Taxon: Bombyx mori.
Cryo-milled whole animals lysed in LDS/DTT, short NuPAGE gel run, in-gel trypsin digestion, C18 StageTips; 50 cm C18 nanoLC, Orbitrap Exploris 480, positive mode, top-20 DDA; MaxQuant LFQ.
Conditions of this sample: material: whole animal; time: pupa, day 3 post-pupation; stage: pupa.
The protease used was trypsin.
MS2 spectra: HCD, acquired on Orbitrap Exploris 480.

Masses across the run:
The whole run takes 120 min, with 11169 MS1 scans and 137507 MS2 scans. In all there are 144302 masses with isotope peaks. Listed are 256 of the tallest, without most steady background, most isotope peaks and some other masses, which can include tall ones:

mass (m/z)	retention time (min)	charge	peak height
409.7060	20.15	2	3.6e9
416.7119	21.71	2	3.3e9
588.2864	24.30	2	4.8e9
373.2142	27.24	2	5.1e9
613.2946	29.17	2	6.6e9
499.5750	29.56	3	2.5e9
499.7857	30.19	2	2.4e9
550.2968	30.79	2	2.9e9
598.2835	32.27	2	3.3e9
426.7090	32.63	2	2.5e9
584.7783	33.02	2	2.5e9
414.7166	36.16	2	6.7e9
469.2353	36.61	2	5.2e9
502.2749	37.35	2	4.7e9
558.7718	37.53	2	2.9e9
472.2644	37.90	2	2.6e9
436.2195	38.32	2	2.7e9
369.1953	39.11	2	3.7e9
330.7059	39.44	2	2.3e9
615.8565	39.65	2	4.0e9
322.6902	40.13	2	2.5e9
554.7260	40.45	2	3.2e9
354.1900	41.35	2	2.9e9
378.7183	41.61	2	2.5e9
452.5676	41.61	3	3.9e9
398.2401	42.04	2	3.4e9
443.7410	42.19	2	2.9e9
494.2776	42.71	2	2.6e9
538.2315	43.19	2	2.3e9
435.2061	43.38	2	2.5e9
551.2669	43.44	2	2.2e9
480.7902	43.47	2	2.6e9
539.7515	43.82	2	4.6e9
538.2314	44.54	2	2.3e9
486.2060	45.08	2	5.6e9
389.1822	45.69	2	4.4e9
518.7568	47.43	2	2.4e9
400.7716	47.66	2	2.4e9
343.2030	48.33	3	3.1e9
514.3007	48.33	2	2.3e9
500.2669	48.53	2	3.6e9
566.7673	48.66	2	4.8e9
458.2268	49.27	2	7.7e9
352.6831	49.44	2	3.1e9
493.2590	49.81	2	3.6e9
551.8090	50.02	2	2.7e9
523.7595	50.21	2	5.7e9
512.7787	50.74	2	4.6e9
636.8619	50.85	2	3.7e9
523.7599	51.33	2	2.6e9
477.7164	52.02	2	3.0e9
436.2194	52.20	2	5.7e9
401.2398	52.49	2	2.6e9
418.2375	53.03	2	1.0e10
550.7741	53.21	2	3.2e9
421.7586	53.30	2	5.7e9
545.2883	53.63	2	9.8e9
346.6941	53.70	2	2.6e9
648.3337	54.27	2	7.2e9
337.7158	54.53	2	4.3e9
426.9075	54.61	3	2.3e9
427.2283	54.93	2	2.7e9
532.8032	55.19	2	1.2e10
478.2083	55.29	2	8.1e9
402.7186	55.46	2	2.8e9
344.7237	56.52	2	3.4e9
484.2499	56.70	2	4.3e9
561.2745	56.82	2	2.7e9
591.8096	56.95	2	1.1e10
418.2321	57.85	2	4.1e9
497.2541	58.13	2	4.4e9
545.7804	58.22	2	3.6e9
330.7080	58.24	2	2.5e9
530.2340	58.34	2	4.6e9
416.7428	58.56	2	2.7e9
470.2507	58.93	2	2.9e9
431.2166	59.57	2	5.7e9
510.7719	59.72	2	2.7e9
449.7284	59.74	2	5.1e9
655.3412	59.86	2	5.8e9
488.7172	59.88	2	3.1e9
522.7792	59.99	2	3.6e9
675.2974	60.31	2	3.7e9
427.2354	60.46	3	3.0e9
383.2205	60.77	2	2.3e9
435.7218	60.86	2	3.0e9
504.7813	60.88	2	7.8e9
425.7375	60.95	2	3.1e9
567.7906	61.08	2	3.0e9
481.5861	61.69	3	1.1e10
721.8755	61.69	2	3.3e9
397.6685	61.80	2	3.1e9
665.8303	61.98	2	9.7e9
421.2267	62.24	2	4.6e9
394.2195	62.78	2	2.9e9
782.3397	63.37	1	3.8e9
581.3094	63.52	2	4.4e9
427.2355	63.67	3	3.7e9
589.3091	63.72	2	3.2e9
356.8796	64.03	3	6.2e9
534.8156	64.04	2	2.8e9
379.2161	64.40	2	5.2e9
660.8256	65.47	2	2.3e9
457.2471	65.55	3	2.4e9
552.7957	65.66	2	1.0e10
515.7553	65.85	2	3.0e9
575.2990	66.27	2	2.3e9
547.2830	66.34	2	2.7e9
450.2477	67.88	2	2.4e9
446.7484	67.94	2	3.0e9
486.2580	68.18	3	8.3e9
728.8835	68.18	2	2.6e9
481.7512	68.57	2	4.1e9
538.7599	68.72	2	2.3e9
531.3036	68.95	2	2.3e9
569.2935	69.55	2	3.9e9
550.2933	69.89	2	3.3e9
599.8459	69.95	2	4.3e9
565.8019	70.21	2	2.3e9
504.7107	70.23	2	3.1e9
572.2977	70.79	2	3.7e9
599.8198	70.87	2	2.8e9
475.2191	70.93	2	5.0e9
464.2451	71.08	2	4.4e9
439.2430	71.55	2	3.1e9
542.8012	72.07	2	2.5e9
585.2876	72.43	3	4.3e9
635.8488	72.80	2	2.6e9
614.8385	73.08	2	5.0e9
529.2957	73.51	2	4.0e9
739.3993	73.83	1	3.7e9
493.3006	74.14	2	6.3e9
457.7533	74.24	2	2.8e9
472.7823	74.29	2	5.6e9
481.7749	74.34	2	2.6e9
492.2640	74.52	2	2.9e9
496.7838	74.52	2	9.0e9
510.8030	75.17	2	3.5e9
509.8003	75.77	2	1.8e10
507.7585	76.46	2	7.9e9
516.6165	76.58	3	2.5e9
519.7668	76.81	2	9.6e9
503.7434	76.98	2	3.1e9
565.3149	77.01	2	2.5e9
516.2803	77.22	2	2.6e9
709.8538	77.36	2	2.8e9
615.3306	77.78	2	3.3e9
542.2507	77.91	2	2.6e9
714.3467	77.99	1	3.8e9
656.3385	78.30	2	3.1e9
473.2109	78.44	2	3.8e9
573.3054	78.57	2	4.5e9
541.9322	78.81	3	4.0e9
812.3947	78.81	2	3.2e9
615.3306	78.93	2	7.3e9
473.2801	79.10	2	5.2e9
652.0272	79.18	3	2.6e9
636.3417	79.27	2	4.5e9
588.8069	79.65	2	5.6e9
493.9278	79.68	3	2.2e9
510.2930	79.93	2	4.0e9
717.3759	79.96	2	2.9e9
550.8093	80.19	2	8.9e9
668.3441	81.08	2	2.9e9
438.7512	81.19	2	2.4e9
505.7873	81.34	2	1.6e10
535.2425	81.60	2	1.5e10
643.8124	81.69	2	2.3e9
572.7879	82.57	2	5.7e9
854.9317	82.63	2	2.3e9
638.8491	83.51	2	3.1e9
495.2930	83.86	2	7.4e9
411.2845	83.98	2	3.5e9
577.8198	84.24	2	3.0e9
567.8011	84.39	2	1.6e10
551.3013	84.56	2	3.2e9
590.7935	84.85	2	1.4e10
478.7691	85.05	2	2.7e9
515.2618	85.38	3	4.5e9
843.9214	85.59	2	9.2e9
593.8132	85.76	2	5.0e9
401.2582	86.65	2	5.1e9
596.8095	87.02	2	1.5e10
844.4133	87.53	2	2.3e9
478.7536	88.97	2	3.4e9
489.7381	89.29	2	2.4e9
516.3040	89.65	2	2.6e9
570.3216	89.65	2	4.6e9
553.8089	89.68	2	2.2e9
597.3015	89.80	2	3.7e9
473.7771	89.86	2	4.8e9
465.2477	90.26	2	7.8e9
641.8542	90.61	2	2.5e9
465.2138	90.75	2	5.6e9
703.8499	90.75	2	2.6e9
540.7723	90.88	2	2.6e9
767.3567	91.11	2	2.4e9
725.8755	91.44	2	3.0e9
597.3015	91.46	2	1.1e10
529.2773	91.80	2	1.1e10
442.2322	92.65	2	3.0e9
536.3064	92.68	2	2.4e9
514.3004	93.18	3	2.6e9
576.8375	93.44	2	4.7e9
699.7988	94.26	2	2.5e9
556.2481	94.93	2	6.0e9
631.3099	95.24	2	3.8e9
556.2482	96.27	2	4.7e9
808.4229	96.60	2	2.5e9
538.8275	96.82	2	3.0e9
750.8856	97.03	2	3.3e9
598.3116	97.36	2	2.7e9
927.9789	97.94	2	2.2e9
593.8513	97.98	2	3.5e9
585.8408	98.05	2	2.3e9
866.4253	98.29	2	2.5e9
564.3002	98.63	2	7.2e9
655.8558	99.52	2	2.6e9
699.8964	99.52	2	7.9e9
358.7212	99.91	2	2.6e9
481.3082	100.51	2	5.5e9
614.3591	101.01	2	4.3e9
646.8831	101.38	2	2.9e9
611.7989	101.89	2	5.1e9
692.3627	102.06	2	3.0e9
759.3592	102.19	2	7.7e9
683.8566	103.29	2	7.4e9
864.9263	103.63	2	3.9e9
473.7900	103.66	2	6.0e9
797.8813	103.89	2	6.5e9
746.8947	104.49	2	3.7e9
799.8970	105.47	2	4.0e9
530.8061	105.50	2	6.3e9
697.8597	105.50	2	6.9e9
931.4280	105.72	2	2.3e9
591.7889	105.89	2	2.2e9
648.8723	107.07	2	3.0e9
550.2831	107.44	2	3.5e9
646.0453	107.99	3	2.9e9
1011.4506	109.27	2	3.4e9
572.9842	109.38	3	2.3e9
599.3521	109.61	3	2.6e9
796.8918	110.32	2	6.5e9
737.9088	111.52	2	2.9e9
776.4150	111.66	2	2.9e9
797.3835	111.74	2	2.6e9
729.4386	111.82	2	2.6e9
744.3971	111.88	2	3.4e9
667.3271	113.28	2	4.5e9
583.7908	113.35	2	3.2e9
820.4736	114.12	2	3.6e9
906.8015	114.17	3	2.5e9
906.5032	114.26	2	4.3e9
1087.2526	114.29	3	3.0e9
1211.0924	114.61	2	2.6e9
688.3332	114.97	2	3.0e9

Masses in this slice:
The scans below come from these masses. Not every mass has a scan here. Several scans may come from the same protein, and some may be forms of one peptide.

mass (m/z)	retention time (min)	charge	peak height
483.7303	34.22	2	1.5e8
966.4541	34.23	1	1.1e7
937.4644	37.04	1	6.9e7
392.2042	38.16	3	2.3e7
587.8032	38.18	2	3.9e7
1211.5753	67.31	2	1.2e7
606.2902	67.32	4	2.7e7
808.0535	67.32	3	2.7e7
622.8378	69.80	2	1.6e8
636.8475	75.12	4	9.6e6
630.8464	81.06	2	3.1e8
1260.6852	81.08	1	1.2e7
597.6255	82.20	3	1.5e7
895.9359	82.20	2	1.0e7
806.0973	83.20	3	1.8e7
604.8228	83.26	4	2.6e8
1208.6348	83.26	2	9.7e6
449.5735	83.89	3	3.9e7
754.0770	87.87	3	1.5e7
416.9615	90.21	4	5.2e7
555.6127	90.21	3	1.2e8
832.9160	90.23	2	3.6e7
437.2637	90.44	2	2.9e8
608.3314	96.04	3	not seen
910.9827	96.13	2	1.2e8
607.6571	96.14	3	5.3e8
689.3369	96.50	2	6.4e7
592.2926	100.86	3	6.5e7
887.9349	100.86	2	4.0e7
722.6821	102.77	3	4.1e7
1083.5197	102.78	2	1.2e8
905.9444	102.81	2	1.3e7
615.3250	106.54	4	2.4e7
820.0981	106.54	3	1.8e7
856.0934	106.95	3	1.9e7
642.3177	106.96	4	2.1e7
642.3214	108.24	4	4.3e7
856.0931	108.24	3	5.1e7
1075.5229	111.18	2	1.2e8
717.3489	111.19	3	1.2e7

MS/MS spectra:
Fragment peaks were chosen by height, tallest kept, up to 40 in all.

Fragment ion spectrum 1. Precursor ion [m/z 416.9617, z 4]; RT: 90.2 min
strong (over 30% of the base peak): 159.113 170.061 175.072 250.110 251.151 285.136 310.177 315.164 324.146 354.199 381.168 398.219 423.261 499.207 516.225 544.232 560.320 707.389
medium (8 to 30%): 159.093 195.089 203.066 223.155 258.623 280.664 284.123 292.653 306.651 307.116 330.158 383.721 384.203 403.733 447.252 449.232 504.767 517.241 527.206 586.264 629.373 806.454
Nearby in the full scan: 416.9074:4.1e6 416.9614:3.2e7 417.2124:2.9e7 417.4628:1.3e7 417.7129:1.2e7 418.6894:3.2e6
Fragment annotation: 310.177 -> y2 +YK | 423.261 -> y3 +L | 560.320 -> y4 +H | 280.664 -> y4 2+ | 707.389 -> y5 +F | 354.199 -> y5 2+ | 806.454 -> y6 +V | 403.733 -> y6 2+ | 447.252 -> y7 2+ +S | 504.767 -> y8 2+ +D | 324.146 -> b2 +WH | 381.168 -> b3 +G | 544.232 -> b4 +Y | 175.072 -> internal DS-CO | 195.089 -> internal HG | 203.066 -> internal DS | 223.155 -> internal HL-CO | 251.151 -> internal HL | 285.136 -> internal FH | 384.203 -> internal VFH | 398.219 -> internal FHL | 159.093 -> Imm-W
Suggested sequence: WHGYIDSVFHLYK
ID confidence: 99%
Alternatives: none close

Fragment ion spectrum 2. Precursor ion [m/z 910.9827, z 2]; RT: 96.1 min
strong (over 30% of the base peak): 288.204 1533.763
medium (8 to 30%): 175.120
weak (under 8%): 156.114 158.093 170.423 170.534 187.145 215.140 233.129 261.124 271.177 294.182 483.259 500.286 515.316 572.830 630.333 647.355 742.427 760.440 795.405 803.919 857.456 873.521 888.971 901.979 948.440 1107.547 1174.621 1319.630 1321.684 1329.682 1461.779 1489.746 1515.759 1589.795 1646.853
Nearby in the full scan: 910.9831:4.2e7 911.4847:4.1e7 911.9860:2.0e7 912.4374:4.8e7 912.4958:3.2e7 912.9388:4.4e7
Fragment annotation: 175.120 -> y1 +R | 288.204 -> y2 +I | 500.286 -> y4 +PD | 647.355 -> y5 +F | 760.440 -> y6 +I | 873.521 -> y7 +L | 515.316 -> y8 2+ +R | 572.830 -> y9 2+ +D | 803.919 -> y13 2+ | 215.140 -> b2 +LT | 948.440 -> b8 | 1174.621 -> b10 +LI | 1321.684 -> b11 +F | 1533.763 -> b13 +PD | 1646.853 -> b14 +I | 158.093 -> y1-NH3 | 271.177 -> y2-NH3 | 483.259 -> y4-NH3 | 742.427 -> y6-H2O | 1329.682 -> y11-NH3 | 1589.795 -> y13-NH3 | 795.405 -> y13-NH3 2+ | 294.182 -> b3-H2O | 1515.759 -> b13-H2O | 187.145 -> a2 | 901.979 -> p-H2O 2+ | 233.129 -> internal PY-CO | 261.124 -> internal PY
Suggested sequence: LTPYSDDRLIFPDIR
ID confidence: 99%
Alternatives: none close

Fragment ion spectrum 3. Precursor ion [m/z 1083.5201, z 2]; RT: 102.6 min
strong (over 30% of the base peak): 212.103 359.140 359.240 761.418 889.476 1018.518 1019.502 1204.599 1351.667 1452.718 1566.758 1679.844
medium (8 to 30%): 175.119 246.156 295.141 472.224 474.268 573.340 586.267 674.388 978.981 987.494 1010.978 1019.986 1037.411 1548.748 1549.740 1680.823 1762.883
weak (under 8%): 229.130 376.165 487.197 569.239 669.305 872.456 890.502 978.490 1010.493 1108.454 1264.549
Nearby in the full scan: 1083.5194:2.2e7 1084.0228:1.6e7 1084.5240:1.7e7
Fragment annotation: 175.119 -> y1 +R | 246.156 -> y2 +A | 359.240 -> y3 +L | 474.268 -> y4 +D | 573.340 -> y5 +V | 674.388 -> y6 +T | 761.418 -> y7 +S | 889.476 -> y8 +Q | 1018.518 -> y9 +E | 1204.599 -> y10 +W | 1351.667 -> y11 +F | 1452.718 -> y12 +T | 1566.758 -> y13 +N | 1679.844 -> y14 +L | 487.197 -> b5 | 229.130 -> y2-NH3 | 872.456 -> y8-NH3 | 1548.748 -> y13-H2O | 1549.740 -> y13-NH3 | 1762.883 -> y15-CH4SO | 1010.493 -> y17-H2O 2+ | 1010.978 -> y17-NH3 2+ | 212.103 -> internal PN | 359.140 -> internal PNM(+15.99) | 472.224 -> internal PNM(+15.99)L | 586.267 -> internal PNM(+15.99)LN
Suggested sequence: GAPNM(+15.99)LNTFWEQSTVDLAR
ID confidence: 99%
Alternatives: none close

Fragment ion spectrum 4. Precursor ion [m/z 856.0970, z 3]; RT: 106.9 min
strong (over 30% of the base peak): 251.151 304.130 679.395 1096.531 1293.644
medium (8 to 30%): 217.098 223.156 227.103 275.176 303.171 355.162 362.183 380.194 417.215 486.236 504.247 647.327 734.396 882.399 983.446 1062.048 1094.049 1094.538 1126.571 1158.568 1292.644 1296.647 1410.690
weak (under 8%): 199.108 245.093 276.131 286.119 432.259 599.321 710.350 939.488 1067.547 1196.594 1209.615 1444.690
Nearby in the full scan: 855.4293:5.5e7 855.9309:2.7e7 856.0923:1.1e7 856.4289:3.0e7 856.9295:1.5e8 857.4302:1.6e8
Fragment annotation: 679.395 -> y5 | 734.396 -> y12 2+ | 1094.049 -> y19 2+ | 1158.568 -> y20 2+ +E | 251.151 -> b2 +HL | 380.194 -> b3 +E | 1196.594 -> b21 2+ | 1062.048 -> y19-CH4SO 2+ | 1126.571 -> y20-CH4SO 2+ | 362.183 -> b3-H2O | 223.156 -> a2
Suggested sequence: HLEPFGVM(+15.99)GDLATTMRDPLFFR
ID confidence: 55%
Alternatives: none close

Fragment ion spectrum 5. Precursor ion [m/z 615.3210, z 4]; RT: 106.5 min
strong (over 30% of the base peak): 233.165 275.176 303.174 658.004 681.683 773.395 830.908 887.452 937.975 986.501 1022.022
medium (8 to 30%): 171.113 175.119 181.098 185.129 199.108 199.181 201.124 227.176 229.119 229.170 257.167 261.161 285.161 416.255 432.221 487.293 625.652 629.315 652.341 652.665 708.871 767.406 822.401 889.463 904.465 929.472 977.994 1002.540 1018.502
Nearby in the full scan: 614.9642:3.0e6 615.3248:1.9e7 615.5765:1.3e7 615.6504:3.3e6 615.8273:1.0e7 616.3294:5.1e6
Fragment annotation: 175.119 -> y1 +R | 432.221 -> y3 +EQ | 1018.502 -> y8 | 708.871 -> y11 2+ +NKR | 773.395 -> y12 2+ +E | 830.908 -> y13 2+ +D | 887.452 -> y14 2+ +L | 937.975 -> y15 2+ +T | 625.652 -> y15 3+ | 986.501 -> y16 2+ +P | 658.004 -> y16 3+ | 1022.022 -> y17 2+ +A | 681.683 -> y17 3+ | 303.174 -> b2 +(+42.01)-IF | 416.255 -> b3 +I | 487.293 -> b4 +A | 822.401 -> y13-NH3 2+ | 977.994 -> y16-NH3 2+ | 285.161 -> b2-H2O | 275.176 -> a2 | 171.113 -> internal PT-CO | 181.098 -> internal PT-H2O | 185.129 -> internal IA | 199.108 -> internal PT | 201.124 -> internal LD-CO | 229.119 -> internal LD | 233.165 -> internal FI-CO | 261.161 -> internal FI
Suggested sequence: (+42.01)-IFIAPTLDENKRPLNFDEQR
ID confidence: 60%
Alternatives: none close

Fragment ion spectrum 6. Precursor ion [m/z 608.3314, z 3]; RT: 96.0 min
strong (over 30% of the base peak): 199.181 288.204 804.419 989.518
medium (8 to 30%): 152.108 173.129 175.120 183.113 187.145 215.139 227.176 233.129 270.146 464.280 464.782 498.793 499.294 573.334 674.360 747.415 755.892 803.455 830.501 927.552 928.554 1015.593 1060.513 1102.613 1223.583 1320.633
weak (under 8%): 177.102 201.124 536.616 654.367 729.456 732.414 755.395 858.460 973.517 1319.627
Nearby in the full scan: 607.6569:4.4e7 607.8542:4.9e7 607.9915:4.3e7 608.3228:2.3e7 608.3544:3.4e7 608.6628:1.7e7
Fragment annotation: 175.120 -> y1 +R | 288.204 -> y2 +I | 755.395 -> y12 2+ | 215.139 -> b2 +LT | 187.145 -> a2 | 755.892 -> y12 2+ isotope
Suggested sequence: LTPYSDDRLIFPDIR selected as M+2
ID confidence: 35%
Alternatives: none close

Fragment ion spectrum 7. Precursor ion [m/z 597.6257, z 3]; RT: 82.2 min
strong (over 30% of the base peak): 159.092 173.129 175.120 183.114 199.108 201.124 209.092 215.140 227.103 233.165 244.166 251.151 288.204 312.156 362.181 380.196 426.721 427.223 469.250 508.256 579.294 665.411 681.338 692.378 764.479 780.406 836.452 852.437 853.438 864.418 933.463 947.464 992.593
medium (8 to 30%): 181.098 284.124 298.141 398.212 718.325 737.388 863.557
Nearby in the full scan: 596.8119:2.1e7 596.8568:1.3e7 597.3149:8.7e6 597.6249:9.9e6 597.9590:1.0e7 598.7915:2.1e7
Fragment annotation: 175.120 -> y1 +R | 508.256 -> y4 +TTM | 579.294 -> y5 +A | 692.378 -> y6 +L | 251.151 -> b2 +HL | 380.196 -> b3 +E | 681.338 -> b6 +PFG | 780.406 -> b7 +V | 947.464 -> y9-CH4SO | 362.181 -> b3-H2O
Suggested sequence: HLEPFGVM(+15.99)GDLATTMR
ID confidence: 99%
Alternatives: none close

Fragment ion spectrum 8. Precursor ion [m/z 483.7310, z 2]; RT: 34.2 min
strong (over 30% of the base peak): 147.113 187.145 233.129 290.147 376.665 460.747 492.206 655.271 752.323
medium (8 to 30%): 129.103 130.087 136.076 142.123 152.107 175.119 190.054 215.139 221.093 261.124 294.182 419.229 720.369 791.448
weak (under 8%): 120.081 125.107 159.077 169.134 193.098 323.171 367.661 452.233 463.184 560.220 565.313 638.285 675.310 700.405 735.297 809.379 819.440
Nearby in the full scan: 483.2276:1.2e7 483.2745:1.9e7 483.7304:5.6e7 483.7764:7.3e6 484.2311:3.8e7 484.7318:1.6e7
Compared with scan 2, this peptide measures about 854.50 Da lighter. Recurring here: scan 2's b2 and y1. Moved by the same mass, divided by the ion's charge: scan 2's y13 2+ to 376.665 (y6 2+ here).
Fragment annotation: 175.119 -> y1 +R | 290.147 -> y2 +D | 492.206 -> y4 +SD | 655.271 -> y5 +Y | 752.323 -> y6 +P | 376.665 -> y6 2+ | 215.139 -> b2 +LT | 735.297 -> y6-NH3 | 367.661 -> y6-H2O 2+ | 294.182 -> b3-H2O | 187.145 -> a2 | 233.129 -> internal PY-CO | 261.124 -> internal PY | 463.184 -> internal PYSD | 136.076 -> Imm-Y
Suggested sequence: LTPYSDDR
ID confidence: 99%
Alternatives: none close

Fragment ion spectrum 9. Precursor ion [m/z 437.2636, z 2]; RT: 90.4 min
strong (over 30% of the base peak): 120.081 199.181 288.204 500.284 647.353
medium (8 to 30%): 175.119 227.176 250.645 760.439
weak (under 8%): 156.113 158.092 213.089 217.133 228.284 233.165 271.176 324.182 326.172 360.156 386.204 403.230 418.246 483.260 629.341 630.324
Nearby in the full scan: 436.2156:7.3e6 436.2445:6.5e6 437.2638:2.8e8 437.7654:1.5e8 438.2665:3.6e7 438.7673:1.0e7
Compared with scan 2, the neutral mass is about 947.44 Da lighter. Shared peaks include that scan's y1, y2, y4, y5 and y6. Moved by the same mass: scan 2's b10 to 227.176 (b2 here).
Fragment annotation: 175.119 -> y1 +R | 288.204 -> y2 +I | 403.230 -> y3 +D | 500.284 -> y4 +P | 250.645 -> y4 2+ | 647.353 -> y5 +F | 324.182 -> y5 2+ | 760.439 -> y6 +I | 227.176 -> b2 +LI | 158.092 -> y1-NH3 | 271.176 -> y2-NH3 | 386.204 -> y3-NH3 | 483.260 -> y4-NH3 | 629.341 -> y5-H2O | 630.324 -> y5-NH3 | 199.181 -> a2 | 213.089 -> internal PD | 326.172 -> internal PDI | 360.156 -> internal FPD | 120.081 -> Imm-F
Suggested sequence: LIFPDIR
ID confidence: 99%
Alternatives: none close

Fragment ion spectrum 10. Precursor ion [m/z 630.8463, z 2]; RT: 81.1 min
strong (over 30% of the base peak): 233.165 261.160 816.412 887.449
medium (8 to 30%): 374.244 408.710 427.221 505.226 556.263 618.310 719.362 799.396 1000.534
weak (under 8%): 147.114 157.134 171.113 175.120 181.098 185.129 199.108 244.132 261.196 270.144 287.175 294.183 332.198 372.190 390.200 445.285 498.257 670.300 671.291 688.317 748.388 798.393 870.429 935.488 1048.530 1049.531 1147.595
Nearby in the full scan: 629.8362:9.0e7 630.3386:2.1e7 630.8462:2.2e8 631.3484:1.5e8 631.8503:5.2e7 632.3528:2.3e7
Fragment annotation: 147.114 -> y1 +K | 390.200 -> y3 +EN | 505.226 -> y4 +D | 618.310 -> y5 +L | 719.362 -> y6 +T | 816.412 -> y7 +P | 408.710 -> y7 2+ | 887.449 -> y8 +A | 1147.595 -> y10 +FI | 261.160 -> b2 +IF | 374.244 -> b3 +I | 445.285 -> b4 +A | 1000.534 -> b9 | 244.132 -> y2-NH3 | 372.190 -> y3-H2O | 798.393 -> y7-H2O | 870.429 -> y8-NH3 | 233.165 -> a2 | 157.134 -> internal IA-CO | 171.113 -> internal PT-CO | 181.098 -> internal PT-H2O | 185.129 -> internal IA | 199.108 -> internal PT | 270.144 -> internal APT | 332.198 -> internal FIA | 427.221 -> internal PTLD | 556.263 -> internal PTLDE
Suggested sequence: IFIAPTLDENK
ID confidence: 99%
Alternatives: none close

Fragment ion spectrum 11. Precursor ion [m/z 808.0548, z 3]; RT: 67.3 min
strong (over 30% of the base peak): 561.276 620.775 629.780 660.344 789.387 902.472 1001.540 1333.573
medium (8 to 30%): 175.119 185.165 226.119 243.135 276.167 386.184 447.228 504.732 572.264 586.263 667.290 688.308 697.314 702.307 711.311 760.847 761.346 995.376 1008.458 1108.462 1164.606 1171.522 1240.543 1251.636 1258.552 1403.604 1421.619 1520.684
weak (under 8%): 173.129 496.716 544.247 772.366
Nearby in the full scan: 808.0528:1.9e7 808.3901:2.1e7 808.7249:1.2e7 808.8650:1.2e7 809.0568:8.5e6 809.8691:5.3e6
Fragment annotation: 175.119 -> y1 +R | 447.228 -> y4 +NTG | 561.276 -> y5 +N | 660.344 -> y6 +V | 789.387 -> y7 +E | 902.472 -> y8 +I | 1001.540 -> y9 +V | 1164.606 -> y10 +Y | 1251.636 -> y11 +S | 386.184 -> b3 +FTH | 1008.458 -> b8 | 504.732 -> b8 2+ | 1171.522 -> b9 +Y | 586.263 -> b9 2+ | 1258.552 -> b10 +S | 629.780 -> b10 2+ | 1421.619 -> b11 +Y | 711.311 -> b11 2+ | 1520.684 -> b12 +V | 760.847 -> b12 2+ | 544.247 -> y5-NH3 | 772.366 -> y7-NH3 | 1240.543 -> b10-H2O | 620.775 -> b10-H2O 2+ | 1403.604 -> b11-H2O | 702.307 -> b11-H2O 2+ | 243.135 -> internal IE | 761.346 -> b12 2+ isotope
Suggested sequence: FTHLQHEDYSYVIEVNNTGR
ID confidence: 99%
Alternatives: none close

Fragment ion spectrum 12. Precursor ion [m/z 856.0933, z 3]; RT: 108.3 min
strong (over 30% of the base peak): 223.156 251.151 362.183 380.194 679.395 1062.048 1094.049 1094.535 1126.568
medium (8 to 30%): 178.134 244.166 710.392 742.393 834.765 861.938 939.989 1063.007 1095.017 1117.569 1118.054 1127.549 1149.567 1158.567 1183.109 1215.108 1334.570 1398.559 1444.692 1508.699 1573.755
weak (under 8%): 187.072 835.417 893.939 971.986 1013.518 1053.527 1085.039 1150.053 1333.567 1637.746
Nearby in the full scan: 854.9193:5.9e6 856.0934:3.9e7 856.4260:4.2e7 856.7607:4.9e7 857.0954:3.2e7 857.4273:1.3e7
Fragment annotation: 679.395 -> y5 | 742.393 -> y12 2+ | 893.939 -> y15 2+ +MGD | 971.986 -> y17 2+ +GV | 1094.049 -> y19 2+ +PF | 1158.567 -> y20 2+ +E | 1215.108 -> y21 2+ +L | 251.151 -> b2 +HL | 380.194 -> b3 +E | 710.392 -> y12-CH4SO 2+ | 861.938 -> y15-CH4SO 2+ | 939.989 -> y17-CH4SO 2+ | 1062.048 -> y19-CH4SO 2+ | 1085.039 -> y19-H2O 2+ | 1126.568 -> y20-CH4SO 2+ | 1149.567 -> y20-H2O 2+ | 1150.053 -> y20-NH3 2+ | 1183.109 -> y21-CH4SO 2+ | 362.183 -> b3-H2O | 223.156 -> a2 | 834.765 -> p-CH4SO 3+
Suggested sequence: HLEPFGVMGDLATTM(+15.99)RDPLFFR
ID confidence: 85%
Alternatives: none close

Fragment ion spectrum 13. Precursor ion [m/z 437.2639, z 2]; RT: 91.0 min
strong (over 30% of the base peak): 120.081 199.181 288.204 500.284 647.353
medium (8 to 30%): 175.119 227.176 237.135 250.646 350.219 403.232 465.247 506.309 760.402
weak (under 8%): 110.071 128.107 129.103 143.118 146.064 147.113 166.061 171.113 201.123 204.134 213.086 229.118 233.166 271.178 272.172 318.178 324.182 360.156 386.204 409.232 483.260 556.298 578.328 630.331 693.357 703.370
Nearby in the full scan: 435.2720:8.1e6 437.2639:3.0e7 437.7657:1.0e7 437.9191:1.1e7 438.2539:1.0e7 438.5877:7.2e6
Same precursor as scan 9. The peaks in common include that scan's b2, y1, y2, y3, y4, y4 2+, y5 and y5 2+.
Fragment annotation: 175.119 -> y1 +R | 288.204 -> y2 +I | 403.232 -> y3 +D | 500.284 -> y4 +P | 250.646 -> y4 2+ | 647.353 -> y5 +F | 324.182 -> y5 2+ | 227.176 -> b2 +LI | 271.178 -> y2-NH3 | 386.204 -> y3-NH3 | 483.260 -> y4-NH3 | 630.331 -> y5-NH3 | 199.181 -> a2 | 201.123 -> internal DI-CO | 213.086 -> internal PD | 229.118 -> internal DI | 360.156 -> internal FPD | 120.081 -> Imm-F
Suggested sequence: LIFPDIR
ID confidence: 95%
Alternatives: none close
Looks chimeric with: VHLVGIDIFNGK (3+), giving 147.113 -> y1 | 204.134 -> y2 | 237.135 -> b2 | 318.178 -> y3 | 350.219 -> b3 | 465.247 -> y4 | 506.309 -> b5 | 578.328 -> y5 | 693.357 -> y6

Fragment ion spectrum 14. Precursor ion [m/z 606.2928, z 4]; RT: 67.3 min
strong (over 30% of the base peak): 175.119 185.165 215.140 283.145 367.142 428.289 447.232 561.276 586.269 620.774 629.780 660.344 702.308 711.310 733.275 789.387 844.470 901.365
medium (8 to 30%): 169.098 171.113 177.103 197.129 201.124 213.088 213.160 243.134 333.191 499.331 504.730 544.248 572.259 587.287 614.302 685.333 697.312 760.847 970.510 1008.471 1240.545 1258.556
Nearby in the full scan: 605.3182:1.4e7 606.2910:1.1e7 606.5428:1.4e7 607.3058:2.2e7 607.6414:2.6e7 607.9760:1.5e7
Same neutral mass as scan 11, at another charge and at about the same time. Recurring here: that scan's b10 2+, b11 2+, b12 2+, y1, y4, y5, y6 and y7.
Fragment annotation: 175.119 -> y1 +R | 333.191 -> y3 +TG | 447.232 -> y4 +N | 561.276 -> y5 +N | 660.344 -> y6 +V | 789.387 -> y7 +E | 504.730 -> b8 2+ | 586.269 -> b9 2+ +Y | 1258.556 -> b10 +S | 629.780 -> b10 2+ | 711.310 -> b11 2+ +Y | 760.847 -> b12 2+ +V | 544.248 -> y5-NH3 | 1240.545 -> b10-H2O | 620.774 -> b10-H2O 2+ | 702.308 -> b11-H2O 2+ | 185.165 -> internal VI-CO | 213.160 -> internal VI | 215.140 -> internal IE-CO | 243.134 -> internal IE
Suggested sequence: FTHLQHEDYSYVIEVNNTGR
ID confidence: 99%
Alternatives: none close

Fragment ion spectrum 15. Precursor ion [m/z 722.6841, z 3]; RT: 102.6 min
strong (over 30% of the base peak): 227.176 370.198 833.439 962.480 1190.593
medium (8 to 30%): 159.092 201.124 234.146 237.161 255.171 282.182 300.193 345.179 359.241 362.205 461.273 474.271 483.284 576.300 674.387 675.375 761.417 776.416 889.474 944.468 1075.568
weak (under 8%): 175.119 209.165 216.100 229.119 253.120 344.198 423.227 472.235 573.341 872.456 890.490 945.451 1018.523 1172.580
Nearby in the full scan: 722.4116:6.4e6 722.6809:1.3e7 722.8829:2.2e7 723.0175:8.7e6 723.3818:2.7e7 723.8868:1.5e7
The same neutral mass as scan 3, at another charge and at about the same time. Shared peaks include that scan's y1, y3, y4, y5, y6, y7, y8 and y9.
Fragment annotation: 175.119 -> y1 +R | 359.241 -> y3 +LA | 474.271 -> y4 +D | 573.341 -> y5 +V | 674.387 -> y6 +T | 761.417 -> y7 +S | 889.474 -> y8 +Q | 1018.523 -> y9 +E | 872.456 -> y8-NH3 | 159.092 -> Imm-W
Suggested sequence: GAPNM(+15.99)LNTFWEQSTVDLAR
ID confidence: 90%
Alternatives: none close

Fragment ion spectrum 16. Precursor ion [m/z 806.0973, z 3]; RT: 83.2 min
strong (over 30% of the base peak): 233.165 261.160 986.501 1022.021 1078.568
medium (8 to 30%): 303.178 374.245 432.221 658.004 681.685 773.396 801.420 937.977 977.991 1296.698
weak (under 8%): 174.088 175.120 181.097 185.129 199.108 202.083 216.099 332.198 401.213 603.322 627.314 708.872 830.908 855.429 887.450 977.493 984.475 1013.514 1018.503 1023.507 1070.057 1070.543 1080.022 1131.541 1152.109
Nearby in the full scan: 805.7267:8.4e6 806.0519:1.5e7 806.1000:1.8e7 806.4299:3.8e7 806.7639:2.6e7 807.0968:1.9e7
Compared with scan 10, the neutral mass is about 1155.59 Da heavier. Shared peaks include that scan's b2 and b3. Shifted by that mass, divided by the ion's charge: scan 10's y7 2+ to 986.501 (y16 2+ here).
Fragment annotation: 175.120 -> y1 +R | 303.178 -> y2 +Q | 432.221 -> y3 +E | 1018.503 -> y8 | 708.872 -> y11 2+ +NKR | 773.396 -> y12 2+ +E | 830.908 -> y13 2+ +D | 887.450 -> y14 2+ +L | 937.977 -> y15 2+ +T | 986.501 -> y16 2+ +P | 1022.021 -> y17 2+ +A | 681.685 -> y17 3+ | 1078.568 -> y18 2+ +I | 261.160 -> b2 +IF | 374.245 -> b3 +I | 977.493 -> y16-H2O 2+ | 977.991 -> y16-NH3 2+ | 1013.514 -> y17-NH3 2+ | 1070.057 -> y18-NH3 2+ | 233.165 -> a2 | 181.097 -> internal PT-H2O | 185.129 -> internal IA | 199.108 -> internal PT | 332.198 -> internal FIA
Suggested sequence: IFIAPTLDENKRPLNFDEQR
ID confidence: 99%
Alternatives: none close

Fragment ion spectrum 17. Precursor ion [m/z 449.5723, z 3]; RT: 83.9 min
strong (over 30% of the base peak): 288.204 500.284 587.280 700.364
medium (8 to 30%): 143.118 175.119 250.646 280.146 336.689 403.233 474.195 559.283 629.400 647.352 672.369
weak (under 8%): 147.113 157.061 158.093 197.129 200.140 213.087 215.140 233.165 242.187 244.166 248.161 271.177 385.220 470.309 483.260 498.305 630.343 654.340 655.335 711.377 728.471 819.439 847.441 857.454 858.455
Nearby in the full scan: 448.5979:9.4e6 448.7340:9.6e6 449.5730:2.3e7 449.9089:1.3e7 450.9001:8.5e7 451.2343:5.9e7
Relative to scan 13, this peptide measures about 473.18 Da heavier. Recurring here: that scan's y1, y2, y3, y4, y4 2+ and y5. Moved by the same mass: that scan's b2 to 700.364 (b6 here).
Fragment annotation: 175.119 -> y1 +R | 288.204 -> y2 +I | 403.233 -> y3 +D | 500.284 -> y4 +P | 250.646 -> y4 2+ | 647.352 -> y5 +F | 630.343 -> y10 2+ | 474.195 -> b4 | 587.280 -> b5 +L | 700.364 -> b6 +I | 847.441 -> b7 +F | 158.093 -> y1-NH3 | 271.177 -> y2-NH3 | 385.220 -> y3-H2O | 483.260 -> y4-NH3 | 559.283 -> a5 | 672.369 -> a6 | 819.439 -> a7 | 213.087 -> internal PD | 498.305 -> internal DRLI
Suggested sequence: SDDRLIFPDIR
ID confidence: 99%
Alternatives: none close

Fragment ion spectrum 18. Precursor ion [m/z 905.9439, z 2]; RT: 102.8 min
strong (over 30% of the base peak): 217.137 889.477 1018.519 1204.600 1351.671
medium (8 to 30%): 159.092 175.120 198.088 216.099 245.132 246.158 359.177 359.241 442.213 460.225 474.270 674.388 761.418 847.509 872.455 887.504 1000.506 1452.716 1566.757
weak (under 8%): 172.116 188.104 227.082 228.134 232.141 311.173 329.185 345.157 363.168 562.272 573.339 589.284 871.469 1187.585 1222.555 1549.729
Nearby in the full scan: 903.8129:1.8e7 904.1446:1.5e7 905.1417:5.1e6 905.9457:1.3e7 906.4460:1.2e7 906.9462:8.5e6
Relative to scan 3, the neutral mass is about 355.15 Da lighter. The two peak together, so the shorter may have broken off the longer in the ion source. The peaks in common include scan 3's y6, y7, y8, y9, y10, y11, y12 and y13.
Fragment annotation: 175.120 -> y1 +R | 246.158 -> y2 +A | 359.241 -> y3 +L | 474.270 -> y4 +D | 573.339 -> y5 +V | 674.388 -> y6 +T | 761.418 -> y7 +S | 889.477 -> y8 +Q | 1018.519 -> y9 +E | 1204.600 -> y10 +W | 1351.671 -> y11 +F | 1452.716 -> y12 +T | 1566.757 -> y13 +N | 245.132 -> b2 +ML | 359.177 -> b3 +N | 460.225 -> b4 +T | 871.469 -> y8-H2O | 872.455 -> y8-NH3 | 1000.506 -> y9-H2O | 1187.585 -> y10-NH3 | 1549.729 -> y13-NH3 | 442.213 -> b4-H2O | 589.284 -> b5-H2O | 217.137 -> a2 | 188.104 -> internal NT-CO | 198.088 -> internal NT-H2O | 216.099 -> internal NT | 228.134 -> internal LN | 311.173 -> internal LNT-H2O | 329.185 -> internal LNT | 345.157 -> internal NTF-H2O | 363.168 -> internal NTF | 159.092 -> Imm-W
Suggested sequence: MLNTFWEQSTVDLAR
ID confidence: 99%
Alternatives: none close

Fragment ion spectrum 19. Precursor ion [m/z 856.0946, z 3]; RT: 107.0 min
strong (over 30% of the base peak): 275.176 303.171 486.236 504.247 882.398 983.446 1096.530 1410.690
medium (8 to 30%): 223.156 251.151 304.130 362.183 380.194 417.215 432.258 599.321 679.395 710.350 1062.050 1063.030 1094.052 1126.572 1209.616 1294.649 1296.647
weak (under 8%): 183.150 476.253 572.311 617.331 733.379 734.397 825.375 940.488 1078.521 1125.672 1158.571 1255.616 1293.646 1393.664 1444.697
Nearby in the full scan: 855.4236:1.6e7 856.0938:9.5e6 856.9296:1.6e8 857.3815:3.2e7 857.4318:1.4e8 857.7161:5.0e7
Same precursor as scan 12. A modification may sit on another residue here, which would move the fragments between the two sites. Recurring here: scan 12's b2, b3, y5, y19 2+ and y20 2+.
Fragment annotation: 679.395 -> y5 | 734.397 -> y12 2+ | 1094.052 -> y19 2+ | 1158.571 -> y20 2+ +E | 251.151 -> b2 +HL | 380.194 -> b3 +E | 1062.050 -> y19-CH4SO 2+ | 1126.572 -> y20-CH4SO 2+ | 362.183 -> b3-H2O | 223.156 -> a2
Suggested sequence: HLEPFGVM(+15.99)GDLATTMRDPLFFR
ID confidence: 55%
Alternatives: none close

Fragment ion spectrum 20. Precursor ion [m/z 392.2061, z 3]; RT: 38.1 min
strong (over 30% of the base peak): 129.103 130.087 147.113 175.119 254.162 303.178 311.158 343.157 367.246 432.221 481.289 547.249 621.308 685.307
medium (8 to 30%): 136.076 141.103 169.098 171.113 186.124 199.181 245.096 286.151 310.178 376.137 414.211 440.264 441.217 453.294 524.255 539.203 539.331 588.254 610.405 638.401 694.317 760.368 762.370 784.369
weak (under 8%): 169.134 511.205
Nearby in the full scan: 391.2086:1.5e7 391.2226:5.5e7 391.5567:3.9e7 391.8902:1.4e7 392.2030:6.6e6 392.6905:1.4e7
Compared with scan 16, the neutral mass is about 1241.67 Da lighter. Shared peaks include scan 16's y1, y2 and y3.
Fragment annotation: 175.119 -> y1 +R | 303.178 -> y2 +Q | 432.221 -> y3 +E | 547.249 -> y4 +D | 694.317 -> y5 +F | 254.162 -> b2 +RP | 367.246 -> b3 +L | 481.289 -> b4 +N | 286.151 -> y2-NH3 | 414.211 -> y3-H2O | 453.294 -> a4
Suggested sequence: RPLNFDEQR
ID confidence: 99%
Alternatives: none close

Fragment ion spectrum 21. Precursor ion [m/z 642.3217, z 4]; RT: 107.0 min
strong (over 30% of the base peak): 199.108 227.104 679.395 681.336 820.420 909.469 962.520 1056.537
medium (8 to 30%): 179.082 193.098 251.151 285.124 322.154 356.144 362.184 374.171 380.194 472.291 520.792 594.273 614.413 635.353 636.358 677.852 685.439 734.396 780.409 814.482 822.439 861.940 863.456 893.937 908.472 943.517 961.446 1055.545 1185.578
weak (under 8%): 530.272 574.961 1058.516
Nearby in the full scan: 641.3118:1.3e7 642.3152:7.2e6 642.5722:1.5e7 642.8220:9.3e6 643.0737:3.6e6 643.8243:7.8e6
The same neutral mass as scan 12, at another charge. A modification may sit on another residue here, which would move the fragments between the two sites. Recurring here: that scan's b2, b3, y5 and y15 2+.
Fragment annotation: 679.395 -> y5 | 677.852 -> y11 2+ | 734.396 -> y12 2+ +L | 820.420 -> y14 2+ +GD | 893.937 -> y15 2+ +M(+15.99) | 251.151 -> b2 +HL | 380.194 -> b3 +E | 681.336 -> b6 +PFG | 780.409 -> b7 +V | 861.940 -> y15-CH4SO 2+ | 362.184 -> b3-H2O | 374.171 -> internal EPF
Suggested sequence: HLEPFGVM(+15.99)GDLATTMRDPLFFR
ID confidence: 90%
Alternatives: none close

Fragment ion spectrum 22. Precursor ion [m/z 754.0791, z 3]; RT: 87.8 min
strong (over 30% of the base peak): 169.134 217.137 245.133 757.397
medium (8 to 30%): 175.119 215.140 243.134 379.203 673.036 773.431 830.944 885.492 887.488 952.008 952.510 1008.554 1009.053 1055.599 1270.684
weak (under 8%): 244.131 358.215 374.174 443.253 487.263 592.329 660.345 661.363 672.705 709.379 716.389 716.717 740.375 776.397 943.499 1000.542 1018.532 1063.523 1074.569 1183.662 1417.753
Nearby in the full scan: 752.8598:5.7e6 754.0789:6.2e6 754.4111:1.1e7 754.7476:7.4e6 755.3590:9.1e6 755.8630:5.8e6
Fragment annotation: 175.119 -> y1 +R | 660.345 -> y6 | 757.397 -> y7 +P | 379.203 -> y7 2+ | 885.492 -> y8 +K | 443.253 -> y8 2+ | 1055.599 -> y10 +GL | 1183.662 -> y11 +Q | 592.329 -> y11 2+ | 1270.684 -> y12 +S | 1417.753 -> y13 +F | 709.379 -> y13 2+ | 773.431 -> y14 2+ +K | 830.944 -> y15 2+ +D | 887.488 -> y16 2+ +L | 952.008 -> y17 2+ +E | 1008.554 -> y18 2+ +I | 672.705 -> y18 3+ | 245.133 -> b2 +LM | 358.215 -> b3 +I | 487.263 -> b4 +E | 943.499 -> b17 2+ | 740.375 -> y7-NH3 | 217.137 -> a2 | 215.140 -> internal IE-CO | 243.134 -> internal IE | 244.131 -> internal DK | 374.174 -> internal MIE | 673.036 -> y18 3+ isotope | 952.510 -> y17 2+ isotope | 1009.053 -> y18 2+ isotope
Suggested sequence: LMIELDKFSQGLKPGNNTVR
ID confidence: 99%
Alternatives: none close

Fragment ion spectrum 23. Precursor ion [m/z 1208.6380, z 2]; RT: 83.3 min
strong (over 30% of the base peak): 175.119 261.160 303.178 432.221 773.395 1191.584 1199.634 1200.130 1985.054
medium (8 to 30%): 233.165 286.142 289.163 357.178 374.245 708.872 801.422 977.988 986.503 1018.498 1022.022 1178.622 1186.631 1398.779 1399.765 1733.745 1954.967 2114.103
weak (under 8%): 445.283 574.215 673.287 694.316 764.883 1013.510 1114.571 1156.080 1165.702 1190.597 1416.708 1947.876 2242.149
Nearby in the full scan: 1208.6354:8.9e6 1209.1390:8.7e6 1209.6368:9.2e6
The same neutral mass as scan 16, in a different charge state and at about the same time. Recurring here: scan 16's y1, y2, y3, y8, y11 2+, y12 2+, y16 2+ and y17 2+.
Fragment annotation: 175.119 -> y1 +R | 303.178 -> y2 +Q | 432.221 -> y3 +E | 694.316 -> y5 +FD | 1018.498 -> y8 +PLN | 708.872 -> y11 2+ +NKR | 773.395 -> y12 2+ +E | 986.503 -> y16 2+ | 1022.022 -> y17 2+ +A | 261.160 -> b2 +IF | 374.245 -> b3 +I | 445.283 -> b4 +A | 1114.571 -> b10 | 1398.779 -> b12 +KR | 1985.054 -> b17 | 2114.103 -> b18 +E | 2242.149 -> b19 +Q | 764.883 -> y12-NH3 2+ | 1954.967 -> y16-NH3 | 977.988 -> y16-NH3 2+ | 1013.510 -> y17-NH3 2+ | 233.165 -> a2 | 1199.634 -> p-H2O 2+ | 1200.130 -> p-NH3 2+
Suggested sequence: IFIAPTLDENKRPLNFDEQR
ID confidence: 99%
Alternatives: none close

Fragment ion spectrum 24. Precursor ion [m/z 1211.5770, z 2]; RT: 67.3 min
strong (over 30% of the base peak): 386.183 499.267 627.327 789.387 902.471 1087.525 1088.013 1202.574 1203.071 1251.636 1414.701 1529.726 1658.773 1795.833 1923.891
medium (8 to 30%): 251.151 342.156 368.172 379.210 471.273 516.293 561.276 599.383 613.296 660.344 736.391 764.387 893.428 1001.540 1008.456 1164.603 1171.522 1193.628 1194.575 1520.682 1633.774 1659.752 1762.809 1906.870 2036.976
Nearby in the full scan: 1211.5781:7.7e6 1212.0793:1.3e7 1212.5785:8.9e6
Same neutral mass as scan 14, in a different charge state and at about the same time. The peaks in common include that scan's y5, y6 and y7.
Fragment annotation: 561.276 -> y5 | 660.344 -> y6 +V | 789.387 -> y7 +E | 902.471 -> y8 +I | 1001.540 -> y9 +V | 1164.603 -> y10 +Y | 1251.636 -> y11 +S | 1414.701 -> y12 +Y | 1529.726 -> y13 +D | 1658.773 -> y14 +E | 1795.833 -> y15 +H | 1923.891 -> y16 +Q | 2036.976 -> y17 +L | 1087.525 -> y18 2+ +H | 386.183 -> b3 +FTH | 499.267 -> b4 +L | 627.327 -> b5 +Q | 764.387 -> b6 +H | 893.428 -> b7 +E | 1008.456 -> b8 +D | 1171.522 -> b9 +Y | 1520.682 -> b12 +SYV | 1633.774 -> b13 +I | 1762.809 -> b14 +E | 1906.870 -> y16-NH3 | 368.172 -> b3-H2O | 471.273 -> a4 | 736.391 -> a6 | 1202.574 -> p-H2O 2+ | 1203.071 -> p-NH3 2+ | 251.151 -> internal HL | 379.210 -> internal HLQ
Suggested sequence: FTHLQHEDYSYVIEVNNTGR
ID confidence: 99%
Alternatives: none close

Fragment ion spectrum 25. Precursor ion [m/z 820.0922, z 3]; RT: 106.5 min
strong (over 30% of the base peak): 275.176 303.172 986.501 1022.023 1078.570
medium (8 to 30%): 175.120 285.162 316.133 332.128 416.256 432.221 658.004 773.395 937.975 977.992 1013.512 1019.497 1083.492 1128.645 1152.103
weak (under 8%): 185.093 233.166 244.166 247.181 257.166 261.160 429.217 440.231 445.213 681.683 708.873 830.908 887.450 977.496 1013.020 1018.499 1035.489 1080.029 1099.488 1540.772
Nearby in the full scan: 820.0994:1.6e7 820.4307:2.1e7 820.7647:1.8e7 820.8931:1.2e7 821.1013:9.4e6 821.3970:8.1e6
Against scan 16, the neutral mass is about 41.98 Da heavier. The peaks in common include that scan's y11 2+, y12 2+, y13 2+, y14 2+, y15 2+, y16 2+, y17 2+ and y17 3+.
Fragment annotation: 175.120 -> y1 +R | 432.221 -> y3 +EQ | 1018.499 -> y8 | 708.873 -> y11 2+ +NKR | 773.395 -> y12 2+ +E | 830.908 -> y13 2+ +D | 887.450 -> y14 2+ +L | 937.975 -> y15 2+ +T | 986.501 -> y16 2+ +P | 1022.023 -> y17 2+ +A | 681.683 -> y17 3+ | 1152.103 -> y19 2+ +FI | 303.172 -> b2 +(+42.01)-IF | 416.256 -> b3 +I | 977.496 -> y16-H2O 2+ | 977.992 -> y16-NH3 2+ | 1013.020 -> y17-H2O 2+ | 1013.512 -> y17-NH3 2+ | 285.162 -> b2-H2O | 275.176 -> a2 | 233.166 -> internal FI-CO | 261.160 -> internal FI
Suggested sequence: (+42.01)-IFIAPTLDENKRPLNFDEQR
ID confidence: 85%
Alternatives: none close

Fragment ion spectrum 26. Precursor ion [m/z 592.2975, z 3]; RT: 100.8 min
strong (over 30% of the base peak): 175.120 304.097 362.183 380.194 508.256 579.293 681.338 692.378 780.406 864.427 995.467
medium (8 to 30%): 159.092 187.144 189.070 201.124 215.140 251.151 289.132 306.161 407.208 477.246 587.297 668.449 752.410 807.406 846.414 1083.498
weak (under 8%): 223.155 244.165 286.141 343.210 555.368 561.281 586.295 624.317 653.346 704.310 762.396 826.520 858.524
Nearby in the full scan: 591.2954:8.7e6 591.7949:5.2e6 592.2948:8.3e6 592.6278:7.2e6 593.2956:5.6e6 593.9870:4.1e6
Relative to scan 7, the neutral mass is about 15.98 Da lighter. The peaks in common include scan 7's b2, b3, b6, b7, y1, y4, y5 and y6.
Fragment annotation: 175.120 -> y1 +R | 306.161 -> y2 +M | 407.208 -> y3 +T | 508.256 -> y4 +T | 579.293 -> y5 +A | 692.378 -> y6 +L | 807.406 -> y7 +D | 864.427 -> y8 +G | 995.467 -> y9 +M | 251.151 -> b2 +HL | 380.194 -> b3 +E | 477.246 -> b4 +P | 624.317 -> b5 +F | 681.338 -> b6 +G | 780.406 -> b7 +V | 1083.498 -> b10 +MGD | 289.132 -> y2-NH3 | 561.281 -> y5-H2O | 846.414 -> y8-H2O | 362.183 -> b3-H2O | 762.396 -> b7-H2O | 223.155 -> a2 | 653.346 -> a6 | 752.410 -> a7 | 586.295 -> p-H2O 3+ | 189.070 -> internal MG | 286.141 -> internal GDL | 304.097 -> internal MGD
Suggested sequence: HLEPFGVMGDLATTMR
ID confidence: 90%
Alternatives: none close

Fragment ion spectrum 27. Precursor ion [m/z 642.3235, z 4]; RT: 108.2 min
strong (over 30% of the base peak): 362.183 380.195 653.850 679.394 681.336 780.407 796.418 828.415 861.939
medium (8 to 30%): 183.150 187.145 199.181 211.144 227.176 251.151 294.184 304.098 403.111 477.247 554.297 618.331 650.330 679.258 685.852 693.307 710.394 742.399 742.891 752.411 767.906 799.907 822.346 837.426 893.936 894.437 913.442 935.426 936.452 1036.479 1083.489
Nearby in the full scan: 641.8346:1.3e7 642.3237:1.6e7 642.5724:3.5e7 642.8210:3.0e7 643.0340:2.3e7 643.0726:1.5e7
The same neutral mass as scan 12, in a different charge state and at about the same time. Shared peaks include scan 12's b2, b3, y5, y12 2+ and y15 2+.
Fragment annotation: 679.394 -> y5 | 650.330 -> y10 2+ | 685.852 -> y11 2+ +A | 742.399 -> y12 2+ +L | 799.907 -> y13 2+ +D | 828.415 -> y14 2+ +G | 893.936 -> y15 2+ +M | 251.151 -> b2 +HL | 380.195 -> b3 +E | 477.247 -> b4 +P | 681.336 -> b6 +FG | 780.407 -> b7 +V | 1083.489 -> b10 +MGD | 618.331 -> y10-CH4SO 2+ | 653.850 -> y11-CH4SO 2+ | 710.394 -> y12-CH4SO 2+ | 767.906 -> y13-CH4SO 2+ | 796.418 -> y14-CH4SO 2+ | 861.939 -> y15-CH4SO 2+ | 362.183 -> b3-H2O | 752.411 -> a7 | 183.150 -> internal PL-CO | 211.144 -> internal PL | 304.098 -> internal MGD | 894.437 -> y15 2+ isotope
Suggested sequence: HLEPFGVMGDLATTM(+15.99)RDPLFFR
ID confidence: 99%
Alternatives: none close

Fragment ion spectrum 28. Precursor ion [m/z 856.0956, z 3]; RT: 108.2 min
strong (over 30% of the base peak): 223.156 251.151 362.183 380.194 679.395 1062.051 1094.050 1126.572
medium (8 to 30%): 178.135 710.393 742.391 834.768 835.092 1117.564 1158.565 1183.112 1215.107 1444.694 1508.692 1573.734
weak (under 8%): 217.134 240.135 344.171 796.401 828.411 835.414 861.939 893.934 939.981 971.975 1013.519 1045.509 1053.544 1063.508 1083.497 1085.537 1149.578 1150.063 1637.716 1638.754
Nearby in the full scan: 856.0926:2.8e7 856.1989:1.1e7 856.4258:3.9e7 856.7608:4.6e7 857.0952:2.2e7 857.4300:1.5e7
The same neutral mass as scan 27, at another charge and at about the same time. The peaks in common include that scan's b2, b3, b10, y5, y12 2+, y14 2+ and y15 2+.
Fragment annotation: 679.395 -> y5 | 742.391 -> y12 2+ | 828.411 -> y14 2+ +GD | 893.934 -> y15 2+ +M | 971.975 -> y17 2+ +GV | 1045.509 -> y18 2+ +F | 1094.050 -> y19 2+ +P | 1158.565 -> y20 2+ +E | 1215.107 -> y21 2+ +L | 251.151 -> b2 +HL | 380.194 -> b3 +E | 1083.497 -> b10 | 710.393 -> y12-CH4SO 2+ | 861.939 -> y15-CH4SO 2+ | 939.981 -> y17-CH4SO 2+ | 1013.519 -> y18-CH4SO 2+ | 1062.051 -> y19-CH4SO 2+ | 1085.537 -> y19-NH3 2+ | 1126.572 -> y20-CH4SO 2+ | 1183.112 -> y21-CH4SO 2+ | 362.183 -> b3-H2O | 223.156 -> a2
Suggested sequence: HLEPFGVMGDLATTM(+15.99)RDPLFFR
ID confidence: 90%
Alternatives: none close

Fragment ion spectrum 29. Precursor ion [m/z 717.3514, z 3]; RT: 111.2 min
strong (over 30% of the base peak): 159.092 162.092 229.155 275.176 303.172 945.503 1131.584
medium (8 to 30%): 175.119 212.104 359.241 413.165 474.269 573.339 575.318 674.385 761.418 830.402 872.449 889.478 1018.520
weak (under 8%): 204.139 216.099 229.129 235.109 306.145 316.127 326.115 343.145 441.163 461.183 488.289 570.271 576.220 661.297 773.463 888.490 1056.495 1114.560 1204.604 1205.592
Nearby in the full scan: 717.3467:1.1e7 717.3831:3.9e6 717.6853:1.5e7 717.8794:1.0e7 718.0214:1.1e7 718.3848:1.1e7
Relative to scan 3, the neutral mass is about 15.99 Da lighter. The peaks in common include that scan's y3, y4, y5, y6, y7, y8, y9 and y10.
Fragment annotation: 175.119 -> y1 +R | 359.241 -> y3 +LA | 474.269 -> y4 +D | 573.339 -> y5 +V | 674.385 -> y6 +T | 761.418 -> y7 +S | 889.478 -> y8 +Q | 1018.520 -> y9 +E | 1204.604 -> y10 +W | 229.129 -> y2-NH3 | 872.449 -> y8-NH3 | 343.145 -> internal PNM | 570.271 -> internal PNMLN | 159.092 -> Imm-W
Suggested sequence: GAPNMLNTFWEQSTVDLAR
ID confidence: 99%
Alternatives: none close

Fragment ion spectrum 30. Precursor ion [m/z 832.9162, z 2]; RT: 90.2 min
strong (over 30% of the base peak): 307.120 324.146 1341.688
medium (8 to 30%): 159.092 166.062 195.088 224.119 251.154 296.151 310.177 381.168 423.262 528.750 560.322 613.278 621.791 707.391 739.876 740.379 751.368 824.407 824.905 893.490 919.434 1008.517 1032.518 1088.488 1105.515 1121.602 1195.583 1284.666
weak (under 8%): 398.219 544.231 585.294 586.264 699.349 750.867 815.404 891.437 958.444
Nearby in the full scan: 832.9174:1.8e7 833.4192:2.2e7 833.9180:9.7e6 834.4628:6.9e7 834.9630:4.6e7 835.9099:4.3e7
Same neutral mass as scan 1, in a different charge state and at about the same time. Recurring here: that scan's b2, b3, b4, y2, y3, y4 and y5.
Fragment annotation: 310.177 -> y2 +YK | 423.262 -> y3 +L | 560.322 -> y4 +H | 707.391 -> y5 +F | 893.490 -> y7 +SV | 1008.517 -> y8 +D | 1121.602 -> y9 +I | 1284.666 -> y10 +Y | 1341.688 -> y11 +G | 739.876 -> y12 2+ +H | 324.146 -> b2 +WH | 381.168 -> b3 +G | 544.231 -> b4 +Y | 958.444 -> b8 | 1105.515 -> b9 +F | 621.791 -> b10 2+ +H | 296.151 -> a2 | 824.407 -> p-NH3 2+ | 195.088 -> internal HG | 398.219 -> internal FHL | 159.092 -> Imm-W | 740.379 -> y12 2+ isotope | 824.905 -> p-NH3 2+ isotope
Suggested sequence: WHGYIDSVFHLYK
ID confidence: 99%
Alternatives: none close

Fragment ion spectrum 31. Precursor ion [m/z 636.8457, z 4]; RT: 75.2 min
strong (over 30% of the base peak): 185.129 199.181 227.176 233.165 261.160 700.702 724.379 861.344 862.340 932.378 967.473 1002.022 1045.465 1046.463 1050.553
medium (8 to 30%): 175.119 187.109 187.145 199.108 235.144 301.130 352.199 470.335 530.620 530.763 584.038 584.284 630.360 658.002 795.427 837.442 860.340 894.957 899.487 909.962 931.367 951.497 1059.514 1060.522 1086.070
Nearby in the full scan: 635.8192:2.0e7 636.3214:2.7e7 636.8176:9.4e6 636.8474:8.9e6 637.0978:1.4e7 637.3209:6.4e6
Against scan 16, this peptide measures about 128.08 Da heavier. Recurring here: scan 16's b2. Shifted by that mass, divided by the ion's charge: scan 16's y12 2+ to 837.442 (y13 2+ here), y13 2+ to 894.957 (y14 2+ here), y14 2+ to 951.497 (y15 2+ here), y15 2+ to 1002.022 (y16 2+ here), y16 2+ to 1050.553 (y17 2+ here).
Fragment annotation: 837.442 -> y13 2+ | 894.957 -> y14 2+ +D | 951.497 -> y15 2+ +L | 1002.022 -> y16 2+ +T | 1050.553 -> y17 2+ +P | 700.702 -> y17 3+ | 1086.070 -> y18 2+ +A | 724.379 -> y18 3+ | 261.160 -> b2 +IF | 233.165 -> a2
Suggested sequence: IFIAPTLDENKRPLNFDEQRK
ID confidence: 90%
Alternatives: none close

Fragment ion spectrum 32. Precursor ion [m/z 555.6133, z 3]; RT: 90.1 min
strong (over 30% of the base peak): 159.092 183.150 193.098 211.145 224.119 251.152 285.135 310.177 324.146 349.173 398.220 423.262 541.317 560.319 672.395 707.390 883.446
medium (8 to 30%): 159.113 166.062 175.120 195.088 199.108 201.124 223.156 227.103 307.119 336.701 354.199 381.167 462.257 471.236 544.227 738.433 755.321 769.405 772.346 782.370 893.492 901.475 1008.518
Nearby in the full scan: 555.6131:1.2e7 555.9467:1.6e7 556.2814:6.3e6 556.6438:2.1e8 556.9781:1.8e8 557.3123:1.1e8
Same neutral mass as scan 30, at another charge and at about the same time. Recurring here: scan 30's b3, b4, y2, y3, y4, y5, y7 and y8.
Fragment annotation: 310.177 -> y2 +YK | 423.262 -> y3 +L | 560.319 -> y4 +H | 707.390 -> y5 +F | 354.199 -> y5 2+ | 893.492 -> y7 +SV | 1008.518 -> y8 +D | 324.146 -> b2 +WH | 381.167 -> b3 +G | 544.227 -> b4 +Y | 772.346 -> b6 +ID | 398.220 -> internal FHL | 471.236 -> internal HGYI | 159.092 -> Imm-W
Suggested sequence: WHGYIDSVFHLYK
ID confidence: 99%
Alternatives: none close

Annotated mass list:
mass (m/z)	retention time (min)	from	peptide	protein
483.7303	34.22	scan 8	LTPYSDDR	tyrosinase (A0A8R2R5Q3)
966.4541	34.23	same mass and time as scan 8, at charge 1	LTPYSDDR	tyrosinase (A0A8R2R5Q3)
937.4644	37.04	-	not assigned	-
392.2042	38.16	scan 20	RPLNFDEQR	tyrosinase (A0A8R2R5Q3)
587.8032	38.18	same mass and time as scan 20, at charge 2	RPLNFDEQR	tyrosinase (A0A8R2R5Q3)
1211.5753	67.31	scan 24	FTHLQHEDYSYVIEVNNTGR	tyrosinase (A0A8R2R5Q3)
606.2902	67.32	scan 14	FTHLQHEDYSYVIEVNNTGR	tyrosinase (A0A8R2R5Q3)
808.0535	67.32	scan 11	FTHLQHEDYSYVIEVNNTGR	tyrosinase (A0A8R2R5Q3)
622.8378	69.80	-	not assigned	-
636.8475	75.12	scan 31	IFIAPTLDENKRPLNFDEQRK	tyrosinase (A0A8R2R5Q3)
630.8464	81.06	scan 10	IFIAPTLDENK	tyrosinase (A0A8R2R5Q3)
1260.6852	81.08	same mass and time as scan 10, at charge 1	IFIAPTLDENK	tyrosinase (A0A8R2R5Q3)
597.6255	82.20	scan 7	HLEPFGVM(+15.99)GDLATTMR	tyrosinase (A0A8R2R5Q3)
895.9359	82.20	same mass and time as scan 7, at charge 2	HLEPFGVM(+15.99)GDLATTMR	tyrosinase (A0A8R2R5Q3)
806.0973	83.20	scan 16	IFIAPTLDENKRPLNFDEQR	tyrosinase (A0A8R2R5Q3)
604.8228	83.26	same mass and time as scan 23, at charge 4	IFIAPTLDENKRPLNFDEQR	tyrosinase (A0A8R2R5Q3)
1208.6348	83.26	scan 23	IFIAPTLDENKRPLNFDEQR	tyrosinase (A0A8R2R5Q3)
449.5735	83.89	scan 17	SDDRLIFPDIR	tyrosinase (A0A8R2R5Q3)
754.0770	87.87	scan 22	LMIELDKFSQGLKPGNNTVR	tyrosinase (A0A8R2R5Q3)
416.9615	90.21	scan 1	WHGYIDSVFHLYK	tyrosinase (A0A8R2R5Q3)
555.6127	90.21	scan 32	WHGYIDSVFHLYK	tyrosinase (A0A8R2R5Q3)
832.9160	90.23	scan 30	WHGYIDSVFHLYK	tyrosinase (A0A8R2R5Q3)
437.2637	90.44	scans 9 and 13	LIFPDIR	tyrosinase (A0A8R2R5Q3)
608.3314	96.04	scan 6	LTPYSDDRLIFPDIR selected as M+2 (only a guess)	tyrosinase (A0A8R2R5Q3), if the peptide is right
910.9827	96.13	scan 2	LTPYSDDRLIFPDIR	tyrosinase (A0A8R2R5Q3)
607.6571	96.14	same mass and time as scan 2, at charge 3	LTPYSDDRLIFPDIR	tyrosinase (A0A8R2R5Q3)
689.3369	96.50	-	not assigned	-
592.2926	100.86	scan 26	HLEPFGVMGDLATTMR	tyrosinase (A0A8R2R5Q3)
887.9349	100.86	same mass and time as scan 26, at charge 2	HLEPFGVMGDLATTMR	tyrosinase (A0A8R2R5Q3)
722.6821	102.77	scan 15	GAPNM(+15.99)LNTFWEQSTVDLAR	tyrosinase (A0A8R2R5Q3)
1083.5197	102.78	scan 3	GAPNM(+15.99)LNTFWEQSTVDLAR	tyrosinase (A0A8R2R5Q3)
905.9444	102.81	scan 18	MLNTFWEQSTVDLAR	tyrosinase (A0A8R2R5Q3)
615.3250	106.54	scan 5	(+42.01)-IFIAPTLDENKRPLNFDEQR (uncertain)	tyrosinase (A0A8R2R5Q3), if the peptide is right
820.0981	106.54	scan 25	(+42.01)-IFIAPTLDENKRPLNFDEQR	tyrosinase (A0A8R2R5Q3)
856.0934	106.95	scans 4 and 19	HLEPFGVM(+15.99)GDLATTMRDPLFFR (uncertain)	tyrosinase (A0A8R2R5Q3), if the peptide is right
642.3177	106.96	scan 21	HLEPFGVM(+15.99)GDLATTMRDPLFFR	tyrosinase (A0A8R2R5Q3)
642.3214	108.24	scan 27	HLEPFGVMGDLATTM(+15.99)RDPLFFR	tyrosinase (A0A8R2R5Q3)
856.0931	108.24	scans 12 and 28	HLEPFGVMGDLATTM(+15.99)RDPLFFR	tyrosinase (A0A8R2R5Q3)
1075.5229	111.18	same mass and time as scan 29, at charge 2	GAPNMLNTFWEQSTVDLAR	tyrosinase (A0A8R2R5Q3)
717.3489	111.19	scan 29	GAPNMLNTFWEQSTVDLAR	tyrosinase (A0A8R2R5Q3)

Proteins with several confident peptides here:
- Scans 1, 2, 3, 7, 8, 9, 10, 11, 12, 13, 14, 15, 16, 17, 18, 20, 21, 22, 23, 24, 25, 26, 27, 28, 29, 30, 31 and 32: 15 peptides of tyrosinase (A0A8R2R5Q3). These scans cover residues 383-417, 420-434, 444-462, 476-495 and 504-544 of its 685 residues. Scans 4, 5, 6 and 19 may belong here too.